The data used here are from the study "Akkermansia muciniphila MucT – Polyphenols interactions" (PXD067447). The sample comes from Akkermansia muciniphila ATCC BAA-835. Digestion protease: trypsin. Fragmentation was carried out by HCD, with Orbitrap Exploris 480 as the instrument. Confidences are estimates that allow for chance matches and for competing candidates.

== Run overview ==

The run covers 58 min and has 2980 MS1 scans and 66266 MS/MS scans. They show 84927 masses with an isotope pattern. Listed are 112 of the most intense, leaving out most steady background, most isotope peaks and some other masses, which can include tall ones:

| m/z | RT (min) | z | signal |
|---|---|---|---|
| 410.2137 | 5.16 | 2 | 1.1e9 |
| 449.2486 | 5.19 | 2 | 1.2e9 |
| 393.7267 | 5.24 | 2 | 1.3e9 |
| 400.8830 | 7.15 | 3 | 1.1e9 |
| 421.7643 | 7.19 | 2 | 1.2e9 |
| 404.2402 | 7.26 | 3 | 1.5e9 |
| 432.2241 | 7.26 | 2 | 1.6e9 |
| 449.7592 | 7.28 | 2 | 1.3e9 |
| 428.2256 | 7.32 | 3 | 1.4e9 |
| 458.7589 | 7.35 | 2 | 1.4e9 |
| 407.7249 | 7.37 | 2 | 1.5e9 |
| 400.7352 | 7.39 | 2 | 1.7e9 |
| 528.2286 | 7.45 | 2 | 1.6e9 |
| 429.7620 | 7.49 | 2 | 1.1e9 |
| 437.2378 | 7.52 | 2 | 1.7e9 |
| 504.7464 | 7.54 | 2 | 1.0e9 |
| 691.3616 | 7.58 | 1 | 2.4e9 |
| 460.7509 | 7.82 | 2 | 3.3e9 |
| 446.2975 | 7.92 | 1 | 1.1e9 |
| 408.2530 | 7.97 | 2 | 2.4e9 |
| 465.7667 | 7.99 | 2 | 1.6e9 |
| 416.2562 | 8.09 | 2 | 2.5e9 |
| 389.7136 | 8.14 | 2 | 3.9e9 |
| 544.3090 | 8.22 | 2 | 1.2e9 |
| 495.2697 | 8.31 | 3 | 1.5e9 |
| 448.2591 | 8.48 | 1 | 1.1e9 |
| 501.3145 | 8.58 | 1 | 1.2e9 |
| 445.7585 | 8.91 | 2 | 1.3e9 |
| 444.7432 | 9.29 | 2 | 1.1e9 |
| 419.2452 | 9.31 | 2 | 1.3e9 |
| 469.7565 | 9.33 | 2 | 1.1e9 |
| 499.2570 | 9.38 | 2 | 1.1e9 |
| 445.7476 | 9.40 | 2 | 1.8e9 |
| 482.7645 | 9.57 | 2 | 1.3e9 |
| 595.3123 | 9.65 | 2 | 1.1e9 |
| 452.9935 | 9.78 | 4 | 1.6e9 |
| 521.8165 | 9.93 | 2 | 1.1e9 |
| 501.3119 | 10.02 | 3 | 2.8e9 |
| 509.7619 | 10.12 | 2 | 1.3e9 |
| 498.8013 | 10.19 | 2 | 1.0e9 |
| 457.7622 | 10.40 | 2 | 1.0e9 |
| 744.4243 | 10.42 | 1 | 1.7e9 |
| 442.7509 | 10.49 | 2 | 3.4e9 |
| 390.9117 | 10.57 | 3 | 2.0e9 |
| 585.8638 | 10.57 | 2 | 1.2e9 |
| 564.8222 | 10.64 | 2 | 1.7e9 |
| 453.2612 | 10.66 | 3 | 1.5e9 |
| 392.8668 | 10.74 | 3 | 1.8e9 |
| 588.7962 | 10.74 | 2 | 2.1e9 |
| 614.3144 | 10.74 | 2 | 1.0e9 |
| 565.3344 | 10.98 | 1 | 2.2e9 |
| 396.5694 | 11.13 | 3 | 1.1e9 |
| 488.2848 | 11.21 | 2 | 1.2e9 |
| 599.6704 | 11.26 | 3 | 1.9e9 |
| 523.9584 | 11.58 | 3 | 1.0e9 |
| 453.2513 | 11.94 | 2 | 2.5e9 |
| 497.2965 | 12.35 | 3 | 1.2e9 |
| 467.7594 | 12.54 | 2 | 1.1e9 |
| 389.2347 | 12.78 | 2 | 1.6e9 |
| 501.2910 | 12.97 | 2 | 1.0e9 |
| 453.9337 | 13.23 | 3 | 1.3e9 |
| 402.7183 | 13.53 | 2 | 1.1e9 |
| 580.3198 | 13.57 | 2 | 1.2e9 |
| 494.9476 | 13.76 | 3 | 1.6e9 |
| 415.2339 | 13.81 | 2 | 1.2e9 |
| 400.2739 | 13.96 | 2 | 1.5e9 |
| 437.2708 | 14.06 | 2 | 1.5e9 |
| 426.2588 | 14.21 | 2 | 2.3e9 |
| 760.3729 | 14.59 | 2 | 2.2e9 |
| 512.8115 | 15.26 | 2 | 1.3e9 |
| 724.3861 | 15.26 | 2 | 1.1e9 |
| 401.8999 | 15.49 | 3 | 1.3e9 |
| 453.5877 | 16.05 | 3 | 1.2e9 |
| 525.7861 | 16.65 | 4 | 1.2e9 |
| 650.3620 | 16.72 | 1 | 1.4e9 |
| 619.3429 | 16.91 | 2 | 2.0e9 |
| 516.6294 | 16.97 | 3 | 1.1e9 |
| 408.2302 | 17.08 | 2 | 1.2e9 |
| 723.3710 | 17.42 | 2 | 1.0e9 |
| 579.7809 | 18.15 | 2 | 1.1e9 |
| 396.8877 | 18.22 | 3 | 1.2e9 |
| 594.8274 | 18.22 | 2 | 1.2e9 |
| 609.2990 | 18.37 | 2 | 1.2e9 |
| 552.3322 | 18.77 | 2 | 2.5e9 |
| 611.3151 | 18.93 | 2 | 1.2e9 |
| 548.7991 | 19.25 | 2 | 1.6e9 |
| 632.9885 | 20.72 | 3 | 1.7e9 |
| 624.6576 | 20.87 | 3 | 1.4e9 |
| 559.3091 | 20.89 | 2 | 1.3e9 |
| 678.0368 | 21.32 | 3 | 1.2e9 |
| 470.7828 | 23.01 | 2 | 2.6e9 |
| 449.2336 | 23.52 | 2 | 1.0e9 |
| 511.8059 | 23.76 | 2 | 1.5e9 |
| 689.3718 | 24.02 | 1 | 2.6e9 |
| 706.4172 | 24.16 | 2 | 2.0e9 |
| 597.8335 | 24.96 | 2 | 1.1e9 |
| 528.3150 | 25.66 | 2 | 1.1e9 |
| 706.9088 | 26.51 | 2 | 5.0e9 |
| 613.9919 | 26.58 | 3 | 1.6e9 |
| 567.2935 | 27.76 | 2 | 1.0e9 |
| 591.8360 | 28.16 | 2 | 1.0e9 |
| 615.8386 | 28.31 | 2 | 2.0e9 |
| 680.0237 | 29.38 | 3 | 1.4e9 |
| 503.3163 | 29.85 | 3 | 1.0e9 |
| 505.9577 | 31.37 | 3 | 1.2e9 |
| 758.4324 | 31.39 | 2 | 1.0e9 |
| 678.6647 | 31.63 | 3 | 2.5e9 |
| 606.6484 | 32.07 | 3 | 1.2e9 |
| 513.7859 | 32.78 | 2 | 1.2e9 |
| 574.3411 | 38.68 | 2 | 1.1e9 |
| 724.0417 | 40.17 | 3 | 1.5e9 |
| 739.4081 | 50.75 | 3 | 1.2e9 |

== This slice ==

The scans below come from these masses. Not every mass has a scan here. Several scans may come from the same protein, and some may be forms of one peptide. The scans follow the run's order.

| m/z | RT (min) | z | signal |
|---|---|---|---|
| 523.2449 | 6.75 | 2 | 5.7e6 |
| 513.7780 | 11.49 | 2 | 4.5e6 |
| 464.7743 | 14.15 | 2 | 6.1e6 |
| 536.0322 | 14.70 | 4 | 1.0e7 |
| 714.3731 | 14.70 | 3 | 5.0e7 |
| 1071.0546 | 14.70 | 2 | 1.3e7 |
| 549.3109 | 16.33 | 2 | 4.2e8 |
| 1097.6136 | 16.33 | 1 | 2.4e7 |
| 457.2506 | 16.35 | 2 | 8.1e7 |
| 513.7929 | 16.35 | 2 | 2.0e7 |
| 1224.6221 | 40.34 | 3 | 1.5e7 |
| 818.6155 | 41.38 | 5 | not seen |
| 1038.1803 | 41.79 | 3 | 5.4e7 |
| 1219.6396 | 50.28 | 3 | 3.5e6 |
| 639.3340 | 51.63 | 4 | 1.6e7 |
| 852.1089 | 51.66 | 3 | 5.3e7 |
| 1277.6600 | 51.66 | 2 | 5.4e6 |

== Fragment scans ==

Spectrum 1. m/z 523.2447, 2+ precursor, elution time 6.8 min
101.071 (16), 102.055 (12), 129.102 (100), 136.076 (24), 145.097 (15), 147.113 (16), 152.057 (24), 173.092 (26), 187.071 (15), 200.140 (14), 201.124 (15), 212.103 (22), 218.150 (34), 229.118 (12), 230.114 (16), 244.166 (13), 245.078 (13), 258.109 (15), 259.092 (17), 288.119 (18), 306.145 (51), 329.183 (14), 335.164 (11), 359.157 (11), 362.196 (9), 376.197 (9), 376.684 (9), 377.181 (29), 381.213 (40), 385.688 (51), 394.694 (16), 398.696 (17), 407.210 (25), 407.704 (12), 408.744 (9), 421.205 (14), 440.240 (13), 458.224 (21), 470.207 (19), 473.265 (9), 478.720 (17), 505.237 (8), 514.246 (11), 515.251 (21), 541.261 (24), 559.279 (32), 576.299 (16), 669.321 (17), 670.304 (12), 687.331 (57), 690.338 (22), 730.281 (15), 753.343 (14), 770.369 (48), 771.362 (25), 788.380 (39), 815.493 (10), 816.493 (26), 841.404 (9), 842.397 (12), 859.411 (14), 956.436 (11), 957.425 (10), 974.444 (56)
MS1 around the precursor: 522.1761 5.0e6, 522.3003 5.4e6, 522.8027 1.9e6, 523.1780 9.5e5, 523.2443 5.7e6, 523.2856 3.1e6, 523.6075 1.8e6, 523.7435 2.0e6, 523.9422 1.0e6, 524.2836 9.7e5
Match: KAEETQTAN[-17.0265]A [leaning]
Protein: Large ribosomal subunit protein uL5 (rplE, B2UQM3), if the peptide is right
Assigned peaks: 187.071 y2, 258.109 y3, 359.157 y4, 200.140 b2, 329.183 b3, 458.224 b4, 559.279 b5, 687.331 b6, 788.380 b7, 394.694 b7 2+, 859.411 b8, 956.436 b9, 478.720 b9 2+, 541.261 b5-H2O, 669.321 b6-H2O, 670.304 b6-NH3, 335.164 b6-H2O 2+, 770.369 b7-H2O, 385.688 b7-H2O 2+, 841.404 b8-H2O, 842.397 b8-NH3, 421.205 b8-H2O 2+, 470.207 b9-NH3 2+, 101.071 immonium Q, 102.055 immonium E

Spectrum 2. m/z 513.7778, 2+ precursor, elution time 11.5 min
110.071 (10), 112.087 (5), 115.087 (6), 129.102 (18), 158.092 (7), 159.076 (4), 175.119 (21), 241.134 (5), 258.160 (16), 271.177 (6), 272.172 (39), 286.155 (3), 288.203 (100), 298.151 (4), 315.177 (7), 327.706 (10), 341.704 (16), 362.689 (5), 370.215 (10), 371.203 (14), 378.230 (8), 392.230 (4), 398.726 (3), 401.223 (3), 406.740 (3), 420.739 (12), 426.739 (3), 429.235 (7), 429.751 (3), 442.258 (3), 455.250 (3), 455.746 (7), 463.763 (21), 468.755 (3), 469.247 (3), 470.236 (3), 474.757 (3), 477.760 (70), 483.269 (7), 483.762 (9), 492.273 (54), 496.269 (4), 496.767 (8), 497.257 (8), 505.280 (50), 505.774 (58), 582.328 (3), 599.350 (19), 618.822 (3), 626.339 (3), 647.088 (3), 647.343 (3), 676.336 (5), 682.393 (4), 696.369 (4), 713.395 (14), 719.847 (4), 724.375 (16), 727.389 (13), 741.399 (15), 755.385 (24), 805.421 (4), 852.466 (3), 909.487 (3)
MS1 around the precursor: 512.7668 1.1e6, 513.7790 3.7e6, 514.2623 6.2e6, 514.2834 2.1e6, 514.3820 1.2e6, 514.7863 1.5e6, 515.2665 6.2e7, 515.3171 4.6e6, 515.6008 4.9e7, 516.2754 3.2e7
Match: WVPSREPR [confident]
Protein: TonB C-terminal domain-containing protein (Amuc_0285, B2UMS1)
Assigned peaks: 175.119 y1, 272.172 y2, 741.399 y6, 371.203 y6 2+, 420.739 y7 2+, 286.155 b2, 470.236 b4, 626.339 b5, 755.385 b6, 158.092 y1-NH3, 724.375 y6-NH3, 362.689 y6-NH3 2+, 258.160 a2, 727.389 a6, 112.087 immonium R-NH3

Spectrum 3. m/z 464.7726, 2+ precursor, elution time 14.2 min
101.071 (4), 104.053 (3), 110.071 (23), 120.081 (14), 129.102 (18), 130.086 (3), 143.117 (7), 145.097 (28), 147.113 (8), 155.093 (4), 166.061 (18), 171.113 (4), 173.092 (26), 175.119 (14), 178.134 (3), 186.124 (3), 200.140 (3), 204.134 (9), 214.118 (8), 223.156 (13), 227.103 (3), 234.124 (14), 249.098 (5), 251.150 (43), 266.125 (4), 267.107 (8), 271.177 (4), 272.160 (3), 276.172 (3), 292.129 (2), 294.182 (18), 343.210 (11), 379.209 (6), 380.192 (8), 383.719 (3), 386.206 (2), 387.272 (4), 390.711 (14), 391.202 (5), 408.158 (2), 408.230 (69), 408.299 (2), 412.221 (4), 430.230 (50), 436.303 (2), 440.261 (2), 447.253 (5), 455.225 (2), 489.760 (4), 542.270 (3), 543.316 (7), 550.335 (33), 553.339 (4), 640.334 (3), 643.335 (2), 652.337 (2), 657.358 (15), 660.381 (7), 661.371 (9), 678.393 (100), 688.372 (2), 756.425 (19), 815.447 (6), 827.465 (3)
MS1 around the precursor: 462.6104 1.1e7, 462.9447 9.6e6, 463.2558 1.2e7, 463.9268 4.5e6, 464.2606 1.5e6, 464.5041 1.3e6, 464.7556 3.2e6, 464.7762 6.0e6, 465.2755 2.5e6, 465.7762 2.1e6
Match: LHQYVLR [confident]
Protein: TonB C-terminal domain-containing protein (Amuc_0285, B2UMS1)
Assigned peaks: 175.119 y1, 387.272 y3, 550.335 y4, 678.393 y5, 815.447 y6, 408.230 y6 2+, 251.150 b2, 379.209 b3, 542.270 b4, 271.177 y2-NH3, 661.371 y5-NH3, 223.156 a2, 266.125 HQ internal, 292.129 QY internal, 101.071 immonium Q, 110.071 immonium H
Further peaks fit a co-eluting peptide: TAVNIPEGK (2+, m/z 464.76): 147.113 y1, 173.092 b2, 204.134 y2, 272.160 b3, 386.206 b4, 430.230 y4, 543.316 y5, 657.358 y6, 756.425 y7, 827.465 y8

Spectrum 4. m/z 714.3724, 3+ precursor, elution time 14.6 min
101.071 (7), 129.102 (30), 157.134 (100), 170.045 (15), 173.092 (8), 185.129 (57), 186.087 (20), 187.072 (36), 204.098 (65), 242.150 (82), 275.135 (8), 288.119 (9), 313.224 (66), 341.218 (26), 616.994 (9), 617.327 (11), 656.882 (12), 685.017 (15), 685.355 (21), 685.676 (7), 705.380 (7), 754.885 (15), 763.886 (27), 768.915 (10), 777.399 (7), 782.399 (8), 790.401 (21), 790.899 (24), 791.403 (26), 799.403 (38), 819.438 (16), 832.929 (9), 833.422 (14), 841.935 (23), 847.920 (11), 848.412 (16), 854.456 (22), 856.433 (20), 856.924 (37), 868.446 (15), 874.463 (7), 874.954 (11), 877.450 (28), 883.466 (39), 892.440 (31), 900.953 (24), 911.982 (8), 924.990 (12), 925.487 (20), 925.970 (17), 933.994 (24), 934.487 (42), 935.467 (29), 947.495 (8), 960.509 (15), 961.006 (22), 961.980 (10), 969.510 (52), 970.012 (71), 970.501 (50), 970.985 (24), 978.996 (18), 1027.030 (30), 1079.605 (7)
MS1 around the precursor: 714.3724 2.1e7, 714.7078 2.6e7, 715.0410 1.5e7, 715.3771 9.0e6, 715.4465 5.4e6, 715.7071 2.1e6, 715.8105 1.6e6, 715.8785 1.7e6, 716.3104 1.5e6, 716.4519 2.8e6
Match: ALGVPMREPKKAEETQTANA [confident]
Protein: Large ribosomal subunit protein uL5 (rplE, B2UQM3)
Assigned peaks: 204.098 y2, 275.135 y3, 900.953 y16 2+, 978.996 y18 2+, 185.129 b2, 242.150 b3, 341.218 b4, 854.456 b8, 1079.605 b10, 768.915 b14 2+, 819.438 b15 2+, 883.466 b16 2+, 933.994 b17 2+, 969.510 b18 2+, 186.087 y2-H2O, 187.072 y2-NH3, 892.440 y16-NH3 2+, 1027.030 y19-NH3 2+, 934.487 b9-NH3, 874.463 b16-H2O 2+, 874.954 b16-NH3 2+, 924.990 b17-H2O 2+, 925.487 b17-NH3 2+, 960.509 b18-H2O 2+, 157.134 a2, 313.224 a4, 173.092 TA internal, 101.071 immonium Q, 961.006 b18-H2O 2+ iso1, 970.012 b18 2+ iso1

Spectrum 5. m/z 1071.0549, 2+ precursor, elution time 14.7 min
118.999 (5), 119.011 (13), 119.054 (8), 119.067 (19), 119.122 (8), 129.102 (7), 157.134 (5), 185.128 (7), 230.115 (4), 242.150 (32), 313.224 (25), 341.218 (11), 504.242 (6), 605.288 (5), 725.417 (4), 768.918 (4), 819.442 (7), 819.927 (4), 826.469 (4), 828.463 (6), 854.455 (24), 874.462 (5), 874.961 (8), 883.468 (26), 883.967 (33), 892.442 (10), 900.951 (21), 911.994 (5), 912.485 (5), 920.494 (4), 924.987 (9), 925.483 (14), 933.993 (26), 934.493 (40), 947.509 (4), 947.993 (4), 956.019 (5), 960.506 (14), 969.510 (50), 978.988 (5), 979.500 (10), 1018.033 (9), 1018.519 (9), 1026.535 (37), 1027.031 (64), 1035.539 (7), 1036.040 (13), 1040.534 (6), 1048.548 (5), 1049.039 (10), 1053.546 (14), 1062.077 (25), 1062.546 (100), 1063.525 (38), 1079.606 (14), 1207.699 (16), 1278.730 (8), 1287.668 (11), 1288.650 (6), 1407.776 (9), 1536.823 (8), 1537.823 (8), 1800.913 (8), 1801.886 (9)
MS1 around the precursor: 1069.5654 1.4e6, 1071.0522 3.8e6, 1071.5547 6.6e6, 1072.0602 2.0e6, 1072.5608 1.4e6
Same neutral mass as scan 4, in a different charge state and at about the same time. Shared peaks include that scan's b10, b14 2+, b15 2+, b16 2+, b17 2+, b18 2+, y16 2+ and y18 2+.
Match: ALGVPMREPKKAEETQTANA [confident]
Protein: Large ribosomal subunit protein uL5 (rplE, B2UQM3)
Assigned peaks: 504.242 y5, 605.288 y6, 1287.668 y12, 1800.913 y16, 900.951 y16 2+, 978.988 y18 2+, 1035.539 y19 2+, 185.128 b2, 242.150 b3, 341.218 b4, 725.417 b7, 854.455 b8, 1079.606 b10, 1207.699 b11, 1278.730 b12, 1407.776 b13, 1536.823 b14, 768.918 b14 2+, 819.442 b15 2+, 883.468 b16 2+, 933.993 b17 2+, 969.510 b18 2+, 1026.535 b19 2+, 892.442 y16-NH3 2+, 1027.031 y19-NH3 2+, 934.493 b9-NH3, 874.462 b16-H2O 2+, 874.961 b16-NH3 2+, 924.987 b17-H2O 2+, 925.483 b17-NH3 2+, 960.506 b18-H2O 2+, 1018.033 b19-NH3 2+, 157.134 a2, 313.224 a4, 1062.546 parent-NH3 2+, 230.115 TQ internal, 883.967 b16 2+ iso1, 1036.040 y19 2+ iso1, 1537.823 b14 iso1

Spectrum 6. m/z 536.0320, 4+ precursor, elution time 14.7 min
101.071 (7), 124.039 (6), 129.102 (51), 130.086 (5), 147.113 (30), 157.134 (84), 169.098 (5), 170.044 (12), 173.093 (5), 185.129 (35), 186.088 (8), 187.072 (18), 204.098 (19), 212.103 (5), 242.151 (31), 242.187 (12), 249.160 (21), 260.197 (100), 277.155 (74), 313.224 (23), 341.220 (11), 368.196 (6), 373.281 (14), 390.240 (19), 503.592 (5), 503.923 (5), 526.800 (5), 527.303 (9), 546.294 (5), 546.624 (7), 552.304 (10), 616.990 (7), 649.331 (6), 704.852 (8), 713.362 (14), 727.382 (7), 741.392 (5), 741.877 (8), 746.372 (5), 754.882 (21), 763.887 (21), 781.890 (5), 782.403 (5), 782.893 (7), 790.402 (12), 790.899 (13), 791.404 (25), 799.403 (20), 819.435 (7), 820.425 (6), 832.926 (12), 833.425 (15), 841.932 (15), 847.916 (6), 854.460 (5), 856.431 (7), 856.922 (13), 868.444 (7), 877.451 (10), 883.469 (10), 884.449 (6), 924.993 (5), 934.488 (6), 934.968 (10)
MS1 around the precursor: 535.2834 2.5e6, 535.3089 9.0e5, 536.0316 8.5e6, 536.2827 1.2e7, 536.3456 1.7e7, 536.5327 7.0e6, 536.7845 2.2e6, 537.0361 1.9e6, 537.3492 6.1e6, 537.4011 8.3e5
The same neutral mass as scan 4, at another charge and at about the same time. The peaks in common include scan 4's b2, b3, b4, b8, b15 2+, b16 2+ and y2.
Match: ALGVPMREPKKAEETQTANA [fairly confident]
Protein: Large ribosomal subunit protein uL5 (rplE, B2UQM3)
Assigned peaks: 204.098 y2, 185.129 b2, 242.151 b3, 341.220 b4, 854.460 b8, 819.435 b15 2+, 546.624 b15 3+, 883.469 b16 2+, 186.088 y2-H2O, 187.072 y2-NH3, 934.488 b9-NH3, 924.993 b17-H2O 2+, 157.134 a2, 313.224 a4, 101.071 immonium Q

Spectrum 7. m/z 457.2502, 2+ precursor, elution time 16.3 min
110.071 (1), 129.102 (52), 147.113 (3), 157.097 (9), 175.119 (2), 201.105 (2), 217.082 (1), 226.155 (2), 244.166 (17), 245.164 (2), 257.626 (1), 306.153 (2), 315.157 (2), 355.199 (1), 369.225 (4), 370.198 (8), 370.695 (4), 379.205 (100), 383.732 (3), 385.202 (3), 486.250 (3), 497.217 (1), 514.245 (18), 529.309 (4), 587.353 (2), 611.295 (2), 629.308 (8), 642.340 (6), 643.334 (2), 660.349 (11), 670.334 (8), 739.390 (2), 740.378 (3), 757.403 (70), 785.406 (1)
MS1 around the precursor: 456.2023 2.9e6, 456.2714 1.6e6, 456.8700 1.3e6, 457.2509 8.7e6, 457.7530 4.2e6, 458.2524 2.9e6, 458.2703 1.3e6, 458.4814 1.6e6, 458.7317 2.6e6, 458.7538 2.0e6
Match: GVPMREPK [confident]
Protein: Large ribosomal subunit protein uL5 (rplE, B2UQM3)
Assigned peaks: 147.113 y1, 244.166 y2, 529.309 y4, 660.349 y5, 757.403 y6, 379.205 y6 2+, 157.097 b2, 670.334 b6, 355.199 y3-H2O, 642.340 y5-H2O, 739.390 y6-H2O, 740.378 y6-NH3, 370.198 y6-H2O 2+, 370.695 y6-NH3 2+, 129.102 a2, 226.155 a3, 385.202 PMR internal, 514.245 PMRE internal, 611.295 PMREP internal

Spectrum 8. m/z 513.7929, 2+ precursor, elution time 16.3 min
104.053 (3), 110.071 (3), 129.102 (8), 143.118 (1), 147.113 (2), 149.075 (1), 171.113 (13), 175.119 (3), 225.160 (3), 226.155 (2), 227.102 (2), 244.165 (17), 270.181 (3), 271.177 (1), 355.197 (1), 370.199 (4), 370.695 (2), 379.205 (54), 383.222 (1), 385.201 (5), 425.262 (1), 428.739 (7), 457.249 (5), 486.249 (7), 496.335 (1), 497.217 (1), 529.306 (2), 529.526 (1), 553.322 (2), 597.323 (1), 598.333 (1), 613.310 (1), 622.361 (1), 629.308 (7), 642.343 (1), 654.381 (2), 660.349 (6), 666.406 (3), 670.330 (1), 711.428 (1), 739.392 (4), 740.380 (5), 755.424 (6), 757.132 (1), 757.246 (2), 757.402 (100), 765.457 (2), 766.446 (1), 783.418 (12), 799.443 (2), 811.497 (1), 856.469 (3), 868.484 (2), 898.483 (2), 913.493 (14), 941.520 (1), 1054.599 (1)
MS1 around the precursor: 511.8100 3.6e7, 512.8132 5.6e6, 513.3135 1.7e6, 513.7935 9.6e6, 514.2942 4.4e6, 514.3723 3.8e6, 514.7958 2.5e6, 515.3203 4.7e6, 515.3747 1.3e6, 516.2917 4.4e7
Relative to scan 7, this peptide measures about 113.09 Da heavier. The two peak together, so the shorter may have broken off the longer in the ion source. Shared peaks include that scan's y1, y2, y4, y5, y6 and y6 2+. Moved by the same mass: that scan's b2 to 270.181 (b3 here), b6 to 783.418 (b7 here).
Match: LGVPMREPK [confident]
Protein: Large ribosomal subunit protein uL5 (rplE, B2UQM3)
Assigned peaks: 147.113 y1, 244.165 y2, 529.306 y4, 660.349 y5, 757.402 y6, 379.205 y6 2+, 856.469 y7, 428.739 y7 2+, 913.493 y8, 457.249 y8 2+, 171.113 b2, 270.181 b3, 654.381 b6, 783.418 b7, 129.102 y1-H2O, 226.155 y2-H2O, 355.197 y3-H2O, 642.343 y5-H2O, 739.392 y6-H2O, 740.380 y6-NH3, 370.199 y6-H2O 2+, 370.695 y6-NH3 2+, 143.118 a2, 755.424 a7, 227.102 EP internal, 385.201 PMR internal, 104.053 immonium M

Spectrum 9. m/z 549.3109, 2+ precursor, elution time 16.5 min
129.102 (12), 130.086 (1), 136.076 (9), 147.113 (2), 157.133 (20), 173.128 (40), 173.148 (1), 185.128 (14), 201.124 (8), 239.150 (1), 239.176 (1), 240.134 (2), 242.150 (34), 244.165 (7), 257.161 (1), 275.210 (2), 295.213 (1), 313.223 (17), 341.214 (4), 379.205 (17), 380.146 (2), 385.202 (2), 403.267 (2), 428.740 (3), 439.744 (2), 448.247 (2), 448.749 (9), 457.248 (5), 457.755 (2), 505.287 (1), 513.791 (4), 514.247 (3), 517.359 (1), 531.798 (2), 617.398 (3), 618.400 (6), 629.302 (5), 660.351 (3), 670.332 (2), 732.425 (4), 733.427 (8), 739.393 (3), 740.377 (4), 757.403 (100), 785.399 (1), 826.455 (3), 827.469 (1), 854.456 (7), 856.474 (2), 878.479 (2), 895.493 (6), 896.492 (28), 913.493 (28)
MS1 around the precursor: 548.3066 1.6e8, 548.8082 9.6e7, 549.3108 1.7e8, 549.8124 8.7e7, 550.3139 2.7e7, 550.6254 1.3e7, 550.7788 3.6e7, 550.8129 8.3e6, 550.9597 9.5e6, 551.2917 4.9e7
Against scan 8, the neutral mass is about 71.04 Da heavier. The two peak together, so the shorter may have broken off the longer in the ion source. The peaks in common include scan 8's y2, y5, y6, y6 2+, y7, y7 2+, y8 and y8 2+. Moved by the same mass: that scan's b2 to 242.150 (b3 here), b7 to 854.456 (b8 here).
Match: ALGVPMREPK [confident]
Protein: Large ribosomal subunit protein uL5 (rplE, B2UQM3)
Assigned peaks: 147.113 y1, 244.165 y2, 660.351 y5, 757.403 y6, 379.205 y6 2+, 856.474 y7, 428.740 y7 2+, 913.493 y8, 457.248 y8 2+, 513.791 y9 2+, 185.128 b2, 242.150 b3, 854.456 b8, 129.102 y1-H2O, 130.086 y1-NH3, 739.393 y6-H2O, 740.377 y6-NH3, 448.247 y8-H2O 2+, 157.133 a2, 385.202 PMR internal, 514.247 PMRE internal
Further peaks fit a co-eluting peptide: SIYDTIQKK (2+, m/z 548.31): 201.124 b2, 275.210 y2, 403.267 y3, 617.398 y5, 732.425 y6, 895.493 y7

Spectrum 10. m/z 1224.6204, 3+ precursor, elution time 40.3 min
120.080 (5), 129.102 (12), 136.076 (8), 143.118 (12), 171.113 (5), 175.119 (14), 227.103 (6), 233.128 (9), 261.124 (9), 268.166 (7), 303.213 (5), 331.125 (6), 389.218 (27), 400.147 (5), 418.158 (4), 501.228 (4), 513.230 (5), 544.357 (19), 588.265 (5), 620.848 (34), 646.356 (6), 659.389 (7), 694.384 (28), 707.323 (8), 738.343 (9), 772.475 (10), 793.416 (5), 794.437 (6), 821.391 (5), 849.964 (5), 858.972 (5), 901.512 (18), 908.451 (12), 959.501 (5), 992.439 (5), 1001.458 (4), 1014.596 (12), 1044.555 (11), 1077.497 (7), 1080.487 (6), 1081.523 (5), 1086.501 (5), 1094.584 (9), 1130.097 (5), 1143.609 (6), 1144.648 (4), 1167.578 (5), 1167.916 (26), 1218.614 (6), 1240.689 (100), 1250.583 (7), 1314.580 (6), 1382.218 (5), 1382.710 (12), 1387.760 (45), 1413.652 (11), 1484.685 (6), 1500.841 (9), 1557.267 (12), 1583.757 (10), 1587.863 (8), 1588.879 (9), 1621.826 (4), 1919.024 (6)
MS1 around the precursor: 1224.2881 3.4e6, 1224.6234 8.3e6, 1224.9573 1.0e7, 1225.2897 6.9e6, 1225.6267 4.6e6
Match: GLPYKSFDGNGNYAVGISDQSIFPEIELDQIKR via the M+1 peak [tentative]; alternatively GLPYKSFDGNGNYAVGISDQ[+0.9840]SIFPEIELDQIKR [doubtful]
Protein: Large ribosomal subunit protein uL5 (rplE, B2UQM3), if the peptide is right
Assigned peaks (first sequence): 175.119 y1, 303.213 y2, 544.357 y4, 659.389 y5, 772.475 y6, 901.512 y7, 1014.596 y8, 1240.689 y10, 620.848 y10 2+, 1387.760 y11, 694.384 y11 2+, 1500.841 y12, 1587.863 y13, 794.437 y13 2+, 959.501 y16 2+, 1044.555 y18 2+, 1167.578 y31 3+, 171.113 b2, 268.166 b3, 646.356 b6, 908.451 b8, 1250.583 b12, 1413.652 b13, 707.323 b13 2+, 1484.685 b14, 1583.757 b15, 849.964 y14-NH3 2+, 1077.497 b21-NH3 2+, 143.118 a2, 1218.614 parent-NH3 3+, 227.103 PE internal, 233.128 PY-CO internal, 261.124 PY internal, 331.125 SDQ internal, 389.218 PYK internal, 418.158 SDQS internal, 738.343 PYKSFD internal, 120.080 immonium F, 136.076 immonium Y, 1167.916 y31 3+ iso1, 1588.879 y13 iso1

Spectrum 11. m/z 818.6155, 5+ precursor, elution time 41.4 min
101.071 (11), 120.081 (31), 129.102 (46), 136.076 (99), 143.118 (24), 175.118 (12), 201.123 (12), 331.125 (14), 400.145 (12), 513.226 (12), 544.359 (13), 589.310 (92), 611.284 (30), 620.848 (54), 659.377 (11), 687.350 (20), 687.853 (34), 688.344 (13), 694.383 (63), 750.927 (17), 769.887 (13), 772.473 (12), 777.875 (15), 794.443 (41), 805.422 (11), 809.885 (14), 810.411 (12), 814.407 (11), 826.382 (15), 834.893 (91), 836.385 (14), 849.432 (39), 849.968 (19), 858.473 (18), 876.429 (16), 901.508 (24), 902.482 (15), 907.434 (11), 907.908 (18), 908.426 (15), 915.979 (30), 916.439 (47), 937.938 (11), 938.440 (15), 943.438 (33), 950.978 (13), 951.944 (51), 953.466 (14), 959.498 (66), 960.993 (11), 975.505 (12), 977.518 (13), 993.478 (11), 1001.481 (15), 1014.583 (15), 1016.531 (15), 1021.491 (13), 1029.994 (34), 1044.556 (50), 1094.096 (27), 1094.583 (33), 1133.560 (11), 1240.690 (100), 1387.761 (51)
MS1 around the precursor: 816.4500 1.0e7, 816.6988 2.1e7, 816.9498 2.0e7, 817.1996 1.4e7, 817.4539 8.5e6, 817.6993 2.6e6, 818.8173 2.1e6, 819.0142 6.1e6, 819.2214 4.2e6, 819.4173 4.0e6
Match: DFRGLPYKSFDGNGNYAVGISDQSIFPEIELDQIKR [confident]
Protein: Large ribosomal subunit protein uL5 (rplE, B2UQM3)
Assigned peaks: 175.118 y1, 544.359 y4, 659.377 y5, 772.473 y6, 901.508 y7, 1014.583 y8, 1240.690 y10, 620.848 y10 2+, 1387.761 y11, 694.383 y11 2+, 750.927 y12 2+, 794.443 y13 2+, 858.473 y14 2+, 915.979 y15 2+, 959.498 y16 2+, 1044.556 y18 2+, 1094.096 y19 2+, 589.310 b5, 849.432 b7, 977.518 b8, 777.875 b14 2+, 834.893 b15 2+, 916.439 b16 2+, 611.284 b16 3+, 951.944 b17 2+, 1001.481 b18 2+, 1029.994 b19 2+, 849.968 y14-NH3 2+, 950.978 y16-NH3 2+, 826.382 b15-NH3 2+, 907.434 b16-H2O 2+, 907.908 b16-NH3 2+, 943.438 b17-NH3 2+, 1021.491 b19-NH3 2+, 201.123 IS internal, 331.125 SDQ internal, 101.071 immonium Q, 120.081 immonium F, 136.076 immonium Y

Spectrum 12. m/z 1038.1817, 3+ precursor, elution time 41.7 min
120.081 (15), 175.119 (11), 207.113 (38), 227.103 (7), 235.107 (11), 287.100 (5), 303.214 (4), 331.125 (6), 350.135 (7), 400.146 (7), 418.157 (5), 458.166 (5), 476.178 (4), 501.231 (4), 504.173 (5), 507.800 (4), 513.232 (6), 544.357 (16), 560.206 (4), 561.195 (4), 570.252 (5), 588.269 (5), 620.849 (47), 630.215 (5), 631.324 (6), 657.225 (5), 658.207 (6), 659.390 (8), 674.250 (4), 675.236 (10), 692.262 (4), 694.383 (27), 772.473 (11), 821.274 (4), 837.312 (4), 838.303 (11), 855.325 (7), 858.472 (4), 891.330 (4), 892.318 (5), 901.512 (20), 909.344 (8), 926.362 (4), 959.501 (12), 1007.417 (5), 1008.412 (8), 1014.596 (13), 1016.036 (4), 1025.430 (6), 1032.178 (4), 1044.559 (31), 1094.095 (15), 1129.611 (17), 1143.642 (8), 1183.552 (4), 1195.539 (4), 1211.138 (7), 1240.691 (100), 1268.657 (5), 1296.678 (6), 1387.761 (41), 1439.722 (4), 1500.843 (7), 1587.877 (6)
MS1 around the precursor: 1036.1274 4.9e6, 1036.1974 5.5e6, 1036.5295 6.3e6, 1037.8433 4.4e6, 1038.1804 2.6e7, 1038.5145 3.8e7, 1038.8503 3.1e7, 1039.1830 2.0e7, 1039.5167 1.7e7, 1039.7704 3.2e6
Against scan 11, the neutral mass is about 976.52 Da lighter. The peaks in common include that scan's y10, y10 2+, y11, y11 2+, y14 2+, y16 2+, y18 2+ and y19 2+.
Match: SFDGNGNYAVGISDQSIFPEIELDQIKR [confident]
Protein: Large ribosomal subunit protein uL5 (rplE, B2UQM3)
Assigned peaks: 175.119 y1, 303.214 y2, 544.357 y4, 659.390 y5, 772.473 y6, 901.512 y7, 1014.596 y8, 507.800 y8 2+, 1143.642 y9, 1240.691 y10, 620.849 y10 2+, 1387.761 y11, 694.383 y11 2+, 1500.843 y12, 1587.877 y13, 858.472 y14 2+, 959.501 y16 2+, 1016.036 y17 2+, 1044.559 y18 2+, 1094.095 y19 2+, 1129.611 y20 2+, 1211.138 y21 2+, 1296.678 y23 2+, 1439.722 y26 2+, 235.107 b2, 350.135 b3, 692.262 b7, 855.325 b8, 926.362 b9, 1025.430 b10, 1195.539 b12, 504.173 b5-NH3, 560.206 b6-H2O, 561.195 b6-NH3, 674.250 b7-H2O, 675.236 b7-NH3, 837.312 b8-H2O, 838.303 b8-NH3, 909.344 b9-NH3, 1007.417 b10-H2O, 1008.412 b10-NH3, 207.113 a2, 1032.178 parent-H2O 3+, 227.103 PE internal, 287.100 DGN internal, 331.125 SDQ internal, 418.157 SDQS internal, 120.081 immonium F

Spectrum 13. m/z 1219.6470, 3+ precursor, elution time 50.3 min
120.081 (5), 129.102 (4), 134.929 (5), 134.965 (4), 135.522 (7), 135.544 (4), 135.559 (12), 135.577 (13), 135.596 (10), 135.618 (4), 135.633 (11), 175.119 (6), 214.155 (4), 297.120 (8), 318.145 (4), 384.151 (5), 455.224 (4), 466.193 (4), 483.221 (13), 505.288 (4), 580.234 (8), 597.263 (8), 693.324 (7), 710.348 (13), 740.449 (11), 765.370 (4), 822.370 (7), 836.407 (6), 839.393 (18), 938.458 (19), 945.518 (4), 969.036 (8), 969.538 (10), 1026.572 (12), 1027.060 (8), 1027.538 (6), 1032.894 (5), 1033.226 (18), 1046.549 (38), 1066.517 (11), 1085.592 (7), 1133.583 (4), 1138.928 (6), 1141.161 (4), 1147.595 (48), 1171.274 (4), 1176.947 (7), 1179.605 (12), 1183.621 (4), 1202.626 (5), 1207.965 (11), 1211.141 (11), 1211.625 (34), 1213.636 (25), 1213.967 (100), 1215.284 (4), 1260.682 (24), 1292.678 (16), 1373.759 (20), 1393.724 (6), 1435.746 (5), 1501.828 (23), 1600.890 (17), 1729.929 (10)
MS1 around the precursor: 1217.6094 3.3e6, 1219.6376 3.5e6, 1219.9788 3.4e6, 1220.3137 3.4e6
Match: QIGFDIIFVTSAPTDDEGRDLLRALGVPMREPK [tentative]
Protein: Large ribosomal subunit protein uL5 (rplE, B2UQM3), if the peptide is right
Assigned peaks: 1026.572 y9, 740.449 y13 2+, 969.036 y17 2+, 1435.746 y26 2+, 1176.947 y32 3+, 1292.678 b12, 1202.626 b22 2+, 129.102 y1-H2O, 505.288 y9-NH3 2+, 214.155 a2, 1213.636 parent-H2O 3+, 1213.967 parent-NH3 3+, 120.081 immonium F, 969.538 y17 2+ iso1

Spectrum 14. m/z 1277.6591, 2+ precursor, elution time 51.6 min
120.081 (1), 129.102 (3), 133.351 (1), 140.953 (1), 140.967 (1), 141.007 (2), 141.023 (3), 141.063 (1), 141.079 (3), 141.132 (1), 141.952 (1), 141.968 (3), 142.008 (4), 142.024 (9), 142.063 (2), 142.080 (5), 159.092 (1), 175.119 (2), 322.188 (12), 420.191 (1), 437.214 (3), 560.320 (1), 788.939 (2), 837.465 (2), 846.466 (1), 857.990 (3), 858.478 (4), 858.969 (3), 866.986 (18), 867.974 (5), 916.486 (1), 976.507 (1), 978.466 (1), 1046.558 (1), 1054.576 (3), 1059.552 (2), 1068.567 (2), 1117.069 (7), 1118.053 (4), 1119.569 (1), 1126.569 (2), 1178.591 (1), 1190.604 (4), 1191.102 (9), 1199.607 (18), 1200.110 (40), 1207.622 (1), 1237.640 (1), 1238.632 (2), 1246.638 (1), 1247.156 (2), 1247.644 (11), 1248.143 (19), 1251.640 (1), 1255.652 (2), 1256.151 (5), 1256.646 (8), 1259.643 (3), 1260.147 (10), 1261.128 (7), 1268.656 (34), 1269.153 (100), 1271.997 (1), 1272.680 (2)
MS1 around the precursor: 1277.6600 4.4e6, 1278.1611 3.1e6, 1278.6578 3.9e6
Match: MWEFLDRFINITAPNIRDFR [fairly confident]
Protein: Large ribosomal subunit protein uL5 (rplE, B2UQM3)
Assigned peaks: 175.119 y1, 322.188 y2, 437.214 y3, 788.939 y13 2+, 866.986 y14 2+, 1054.576 y17 2+, 1059.552 b17 2+, 1117.069 b18 2+, 1190.604 b19 2+, 420.191 y3-NH3, 857.990 y14-H2O 2+, 858.478 y14-NH3 2+, 1268.656 parent-H2O 2+, 1269.153 parent-NH3 2+, 120.081 immonium F, 159.092 immonium W, 1191.102 b19 2+ iso1

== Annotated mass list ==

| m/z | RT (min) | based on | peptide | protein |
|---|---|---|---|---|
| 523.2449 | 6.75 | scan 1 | KAEETQTAN[-17.0265]A (uncertain) | rplE, if the peptide is right |
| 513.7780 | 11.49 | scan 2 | WVPSREPR | TonB C-terminal domain-containing protein (B2UMS1) |
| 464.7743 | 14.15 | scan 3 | LHQYVLR | TonB C-terminal domain-containing protein (B2UMS1) |
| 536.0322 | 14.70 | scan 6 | ALGVPMREPKKAEETQTANA | rplE |
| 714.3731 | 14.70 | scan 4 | ALGVPMREPKKAEETQTANA | rplE |
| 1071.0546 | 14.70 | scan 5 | ALGVPMREPKKAEETQTANA | rplE |
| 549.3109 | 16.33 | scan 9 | ALGVPMREPK | rplE |
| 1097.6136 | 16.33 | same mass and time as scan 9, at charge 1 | ALGVPMREPK | rplE |
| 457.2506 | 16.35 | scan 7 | GVPMREPK | rplE |
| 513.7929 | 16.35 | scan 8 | LGVPMREPK | rplE |
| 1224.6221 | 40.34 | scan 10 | GLPYKSFDGNGNYAVGISDQSIFPEIELDQIKR via the M+1 peak (uncertain) | rplE, if the peptide is right |
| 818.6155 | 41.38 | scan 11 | DFRGLPYKSFDGNGNYAVGISDQSIFPEIELDQIKR | rplE |
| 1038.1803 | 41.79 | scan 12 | SFDGNGNYAVGISDQSIFPEIELDQIKR | rplE |
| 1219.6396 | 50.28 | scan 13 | QIGFDIIFVTSAPTDDEGRDLLRALGVPMREPK (uncertain) | rplE, if the peptide is right |
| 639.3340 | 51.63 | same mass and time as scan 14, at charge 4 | MWEFLDRFINITAPNIRDFR | rplE |
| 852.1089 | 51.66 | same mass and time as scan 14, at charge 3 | MWEFLDRFINITAPNIRDFR | rplE |
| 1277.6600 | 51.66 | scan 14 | MWEFLDRFINITAPNIRDFR | rplE |

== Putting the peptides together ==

- Scans 2 and 3: 2 peptides of TonB C-terminal domain-containing protein (Amuc_0285, B2UMS1). These scans cover residues 77-83 and 234-241 of its 254 residues.
- Scans 4, 5, 6, 7, 8, 9, 11, 12 and 14: 7 peptides of Large ribosomal subunit protein uL5 (rplE, B2UQM3). These scans cover residues 98-150 and 174-193 of its 193 residues. Scans 1, 10 and 13 may belong here too.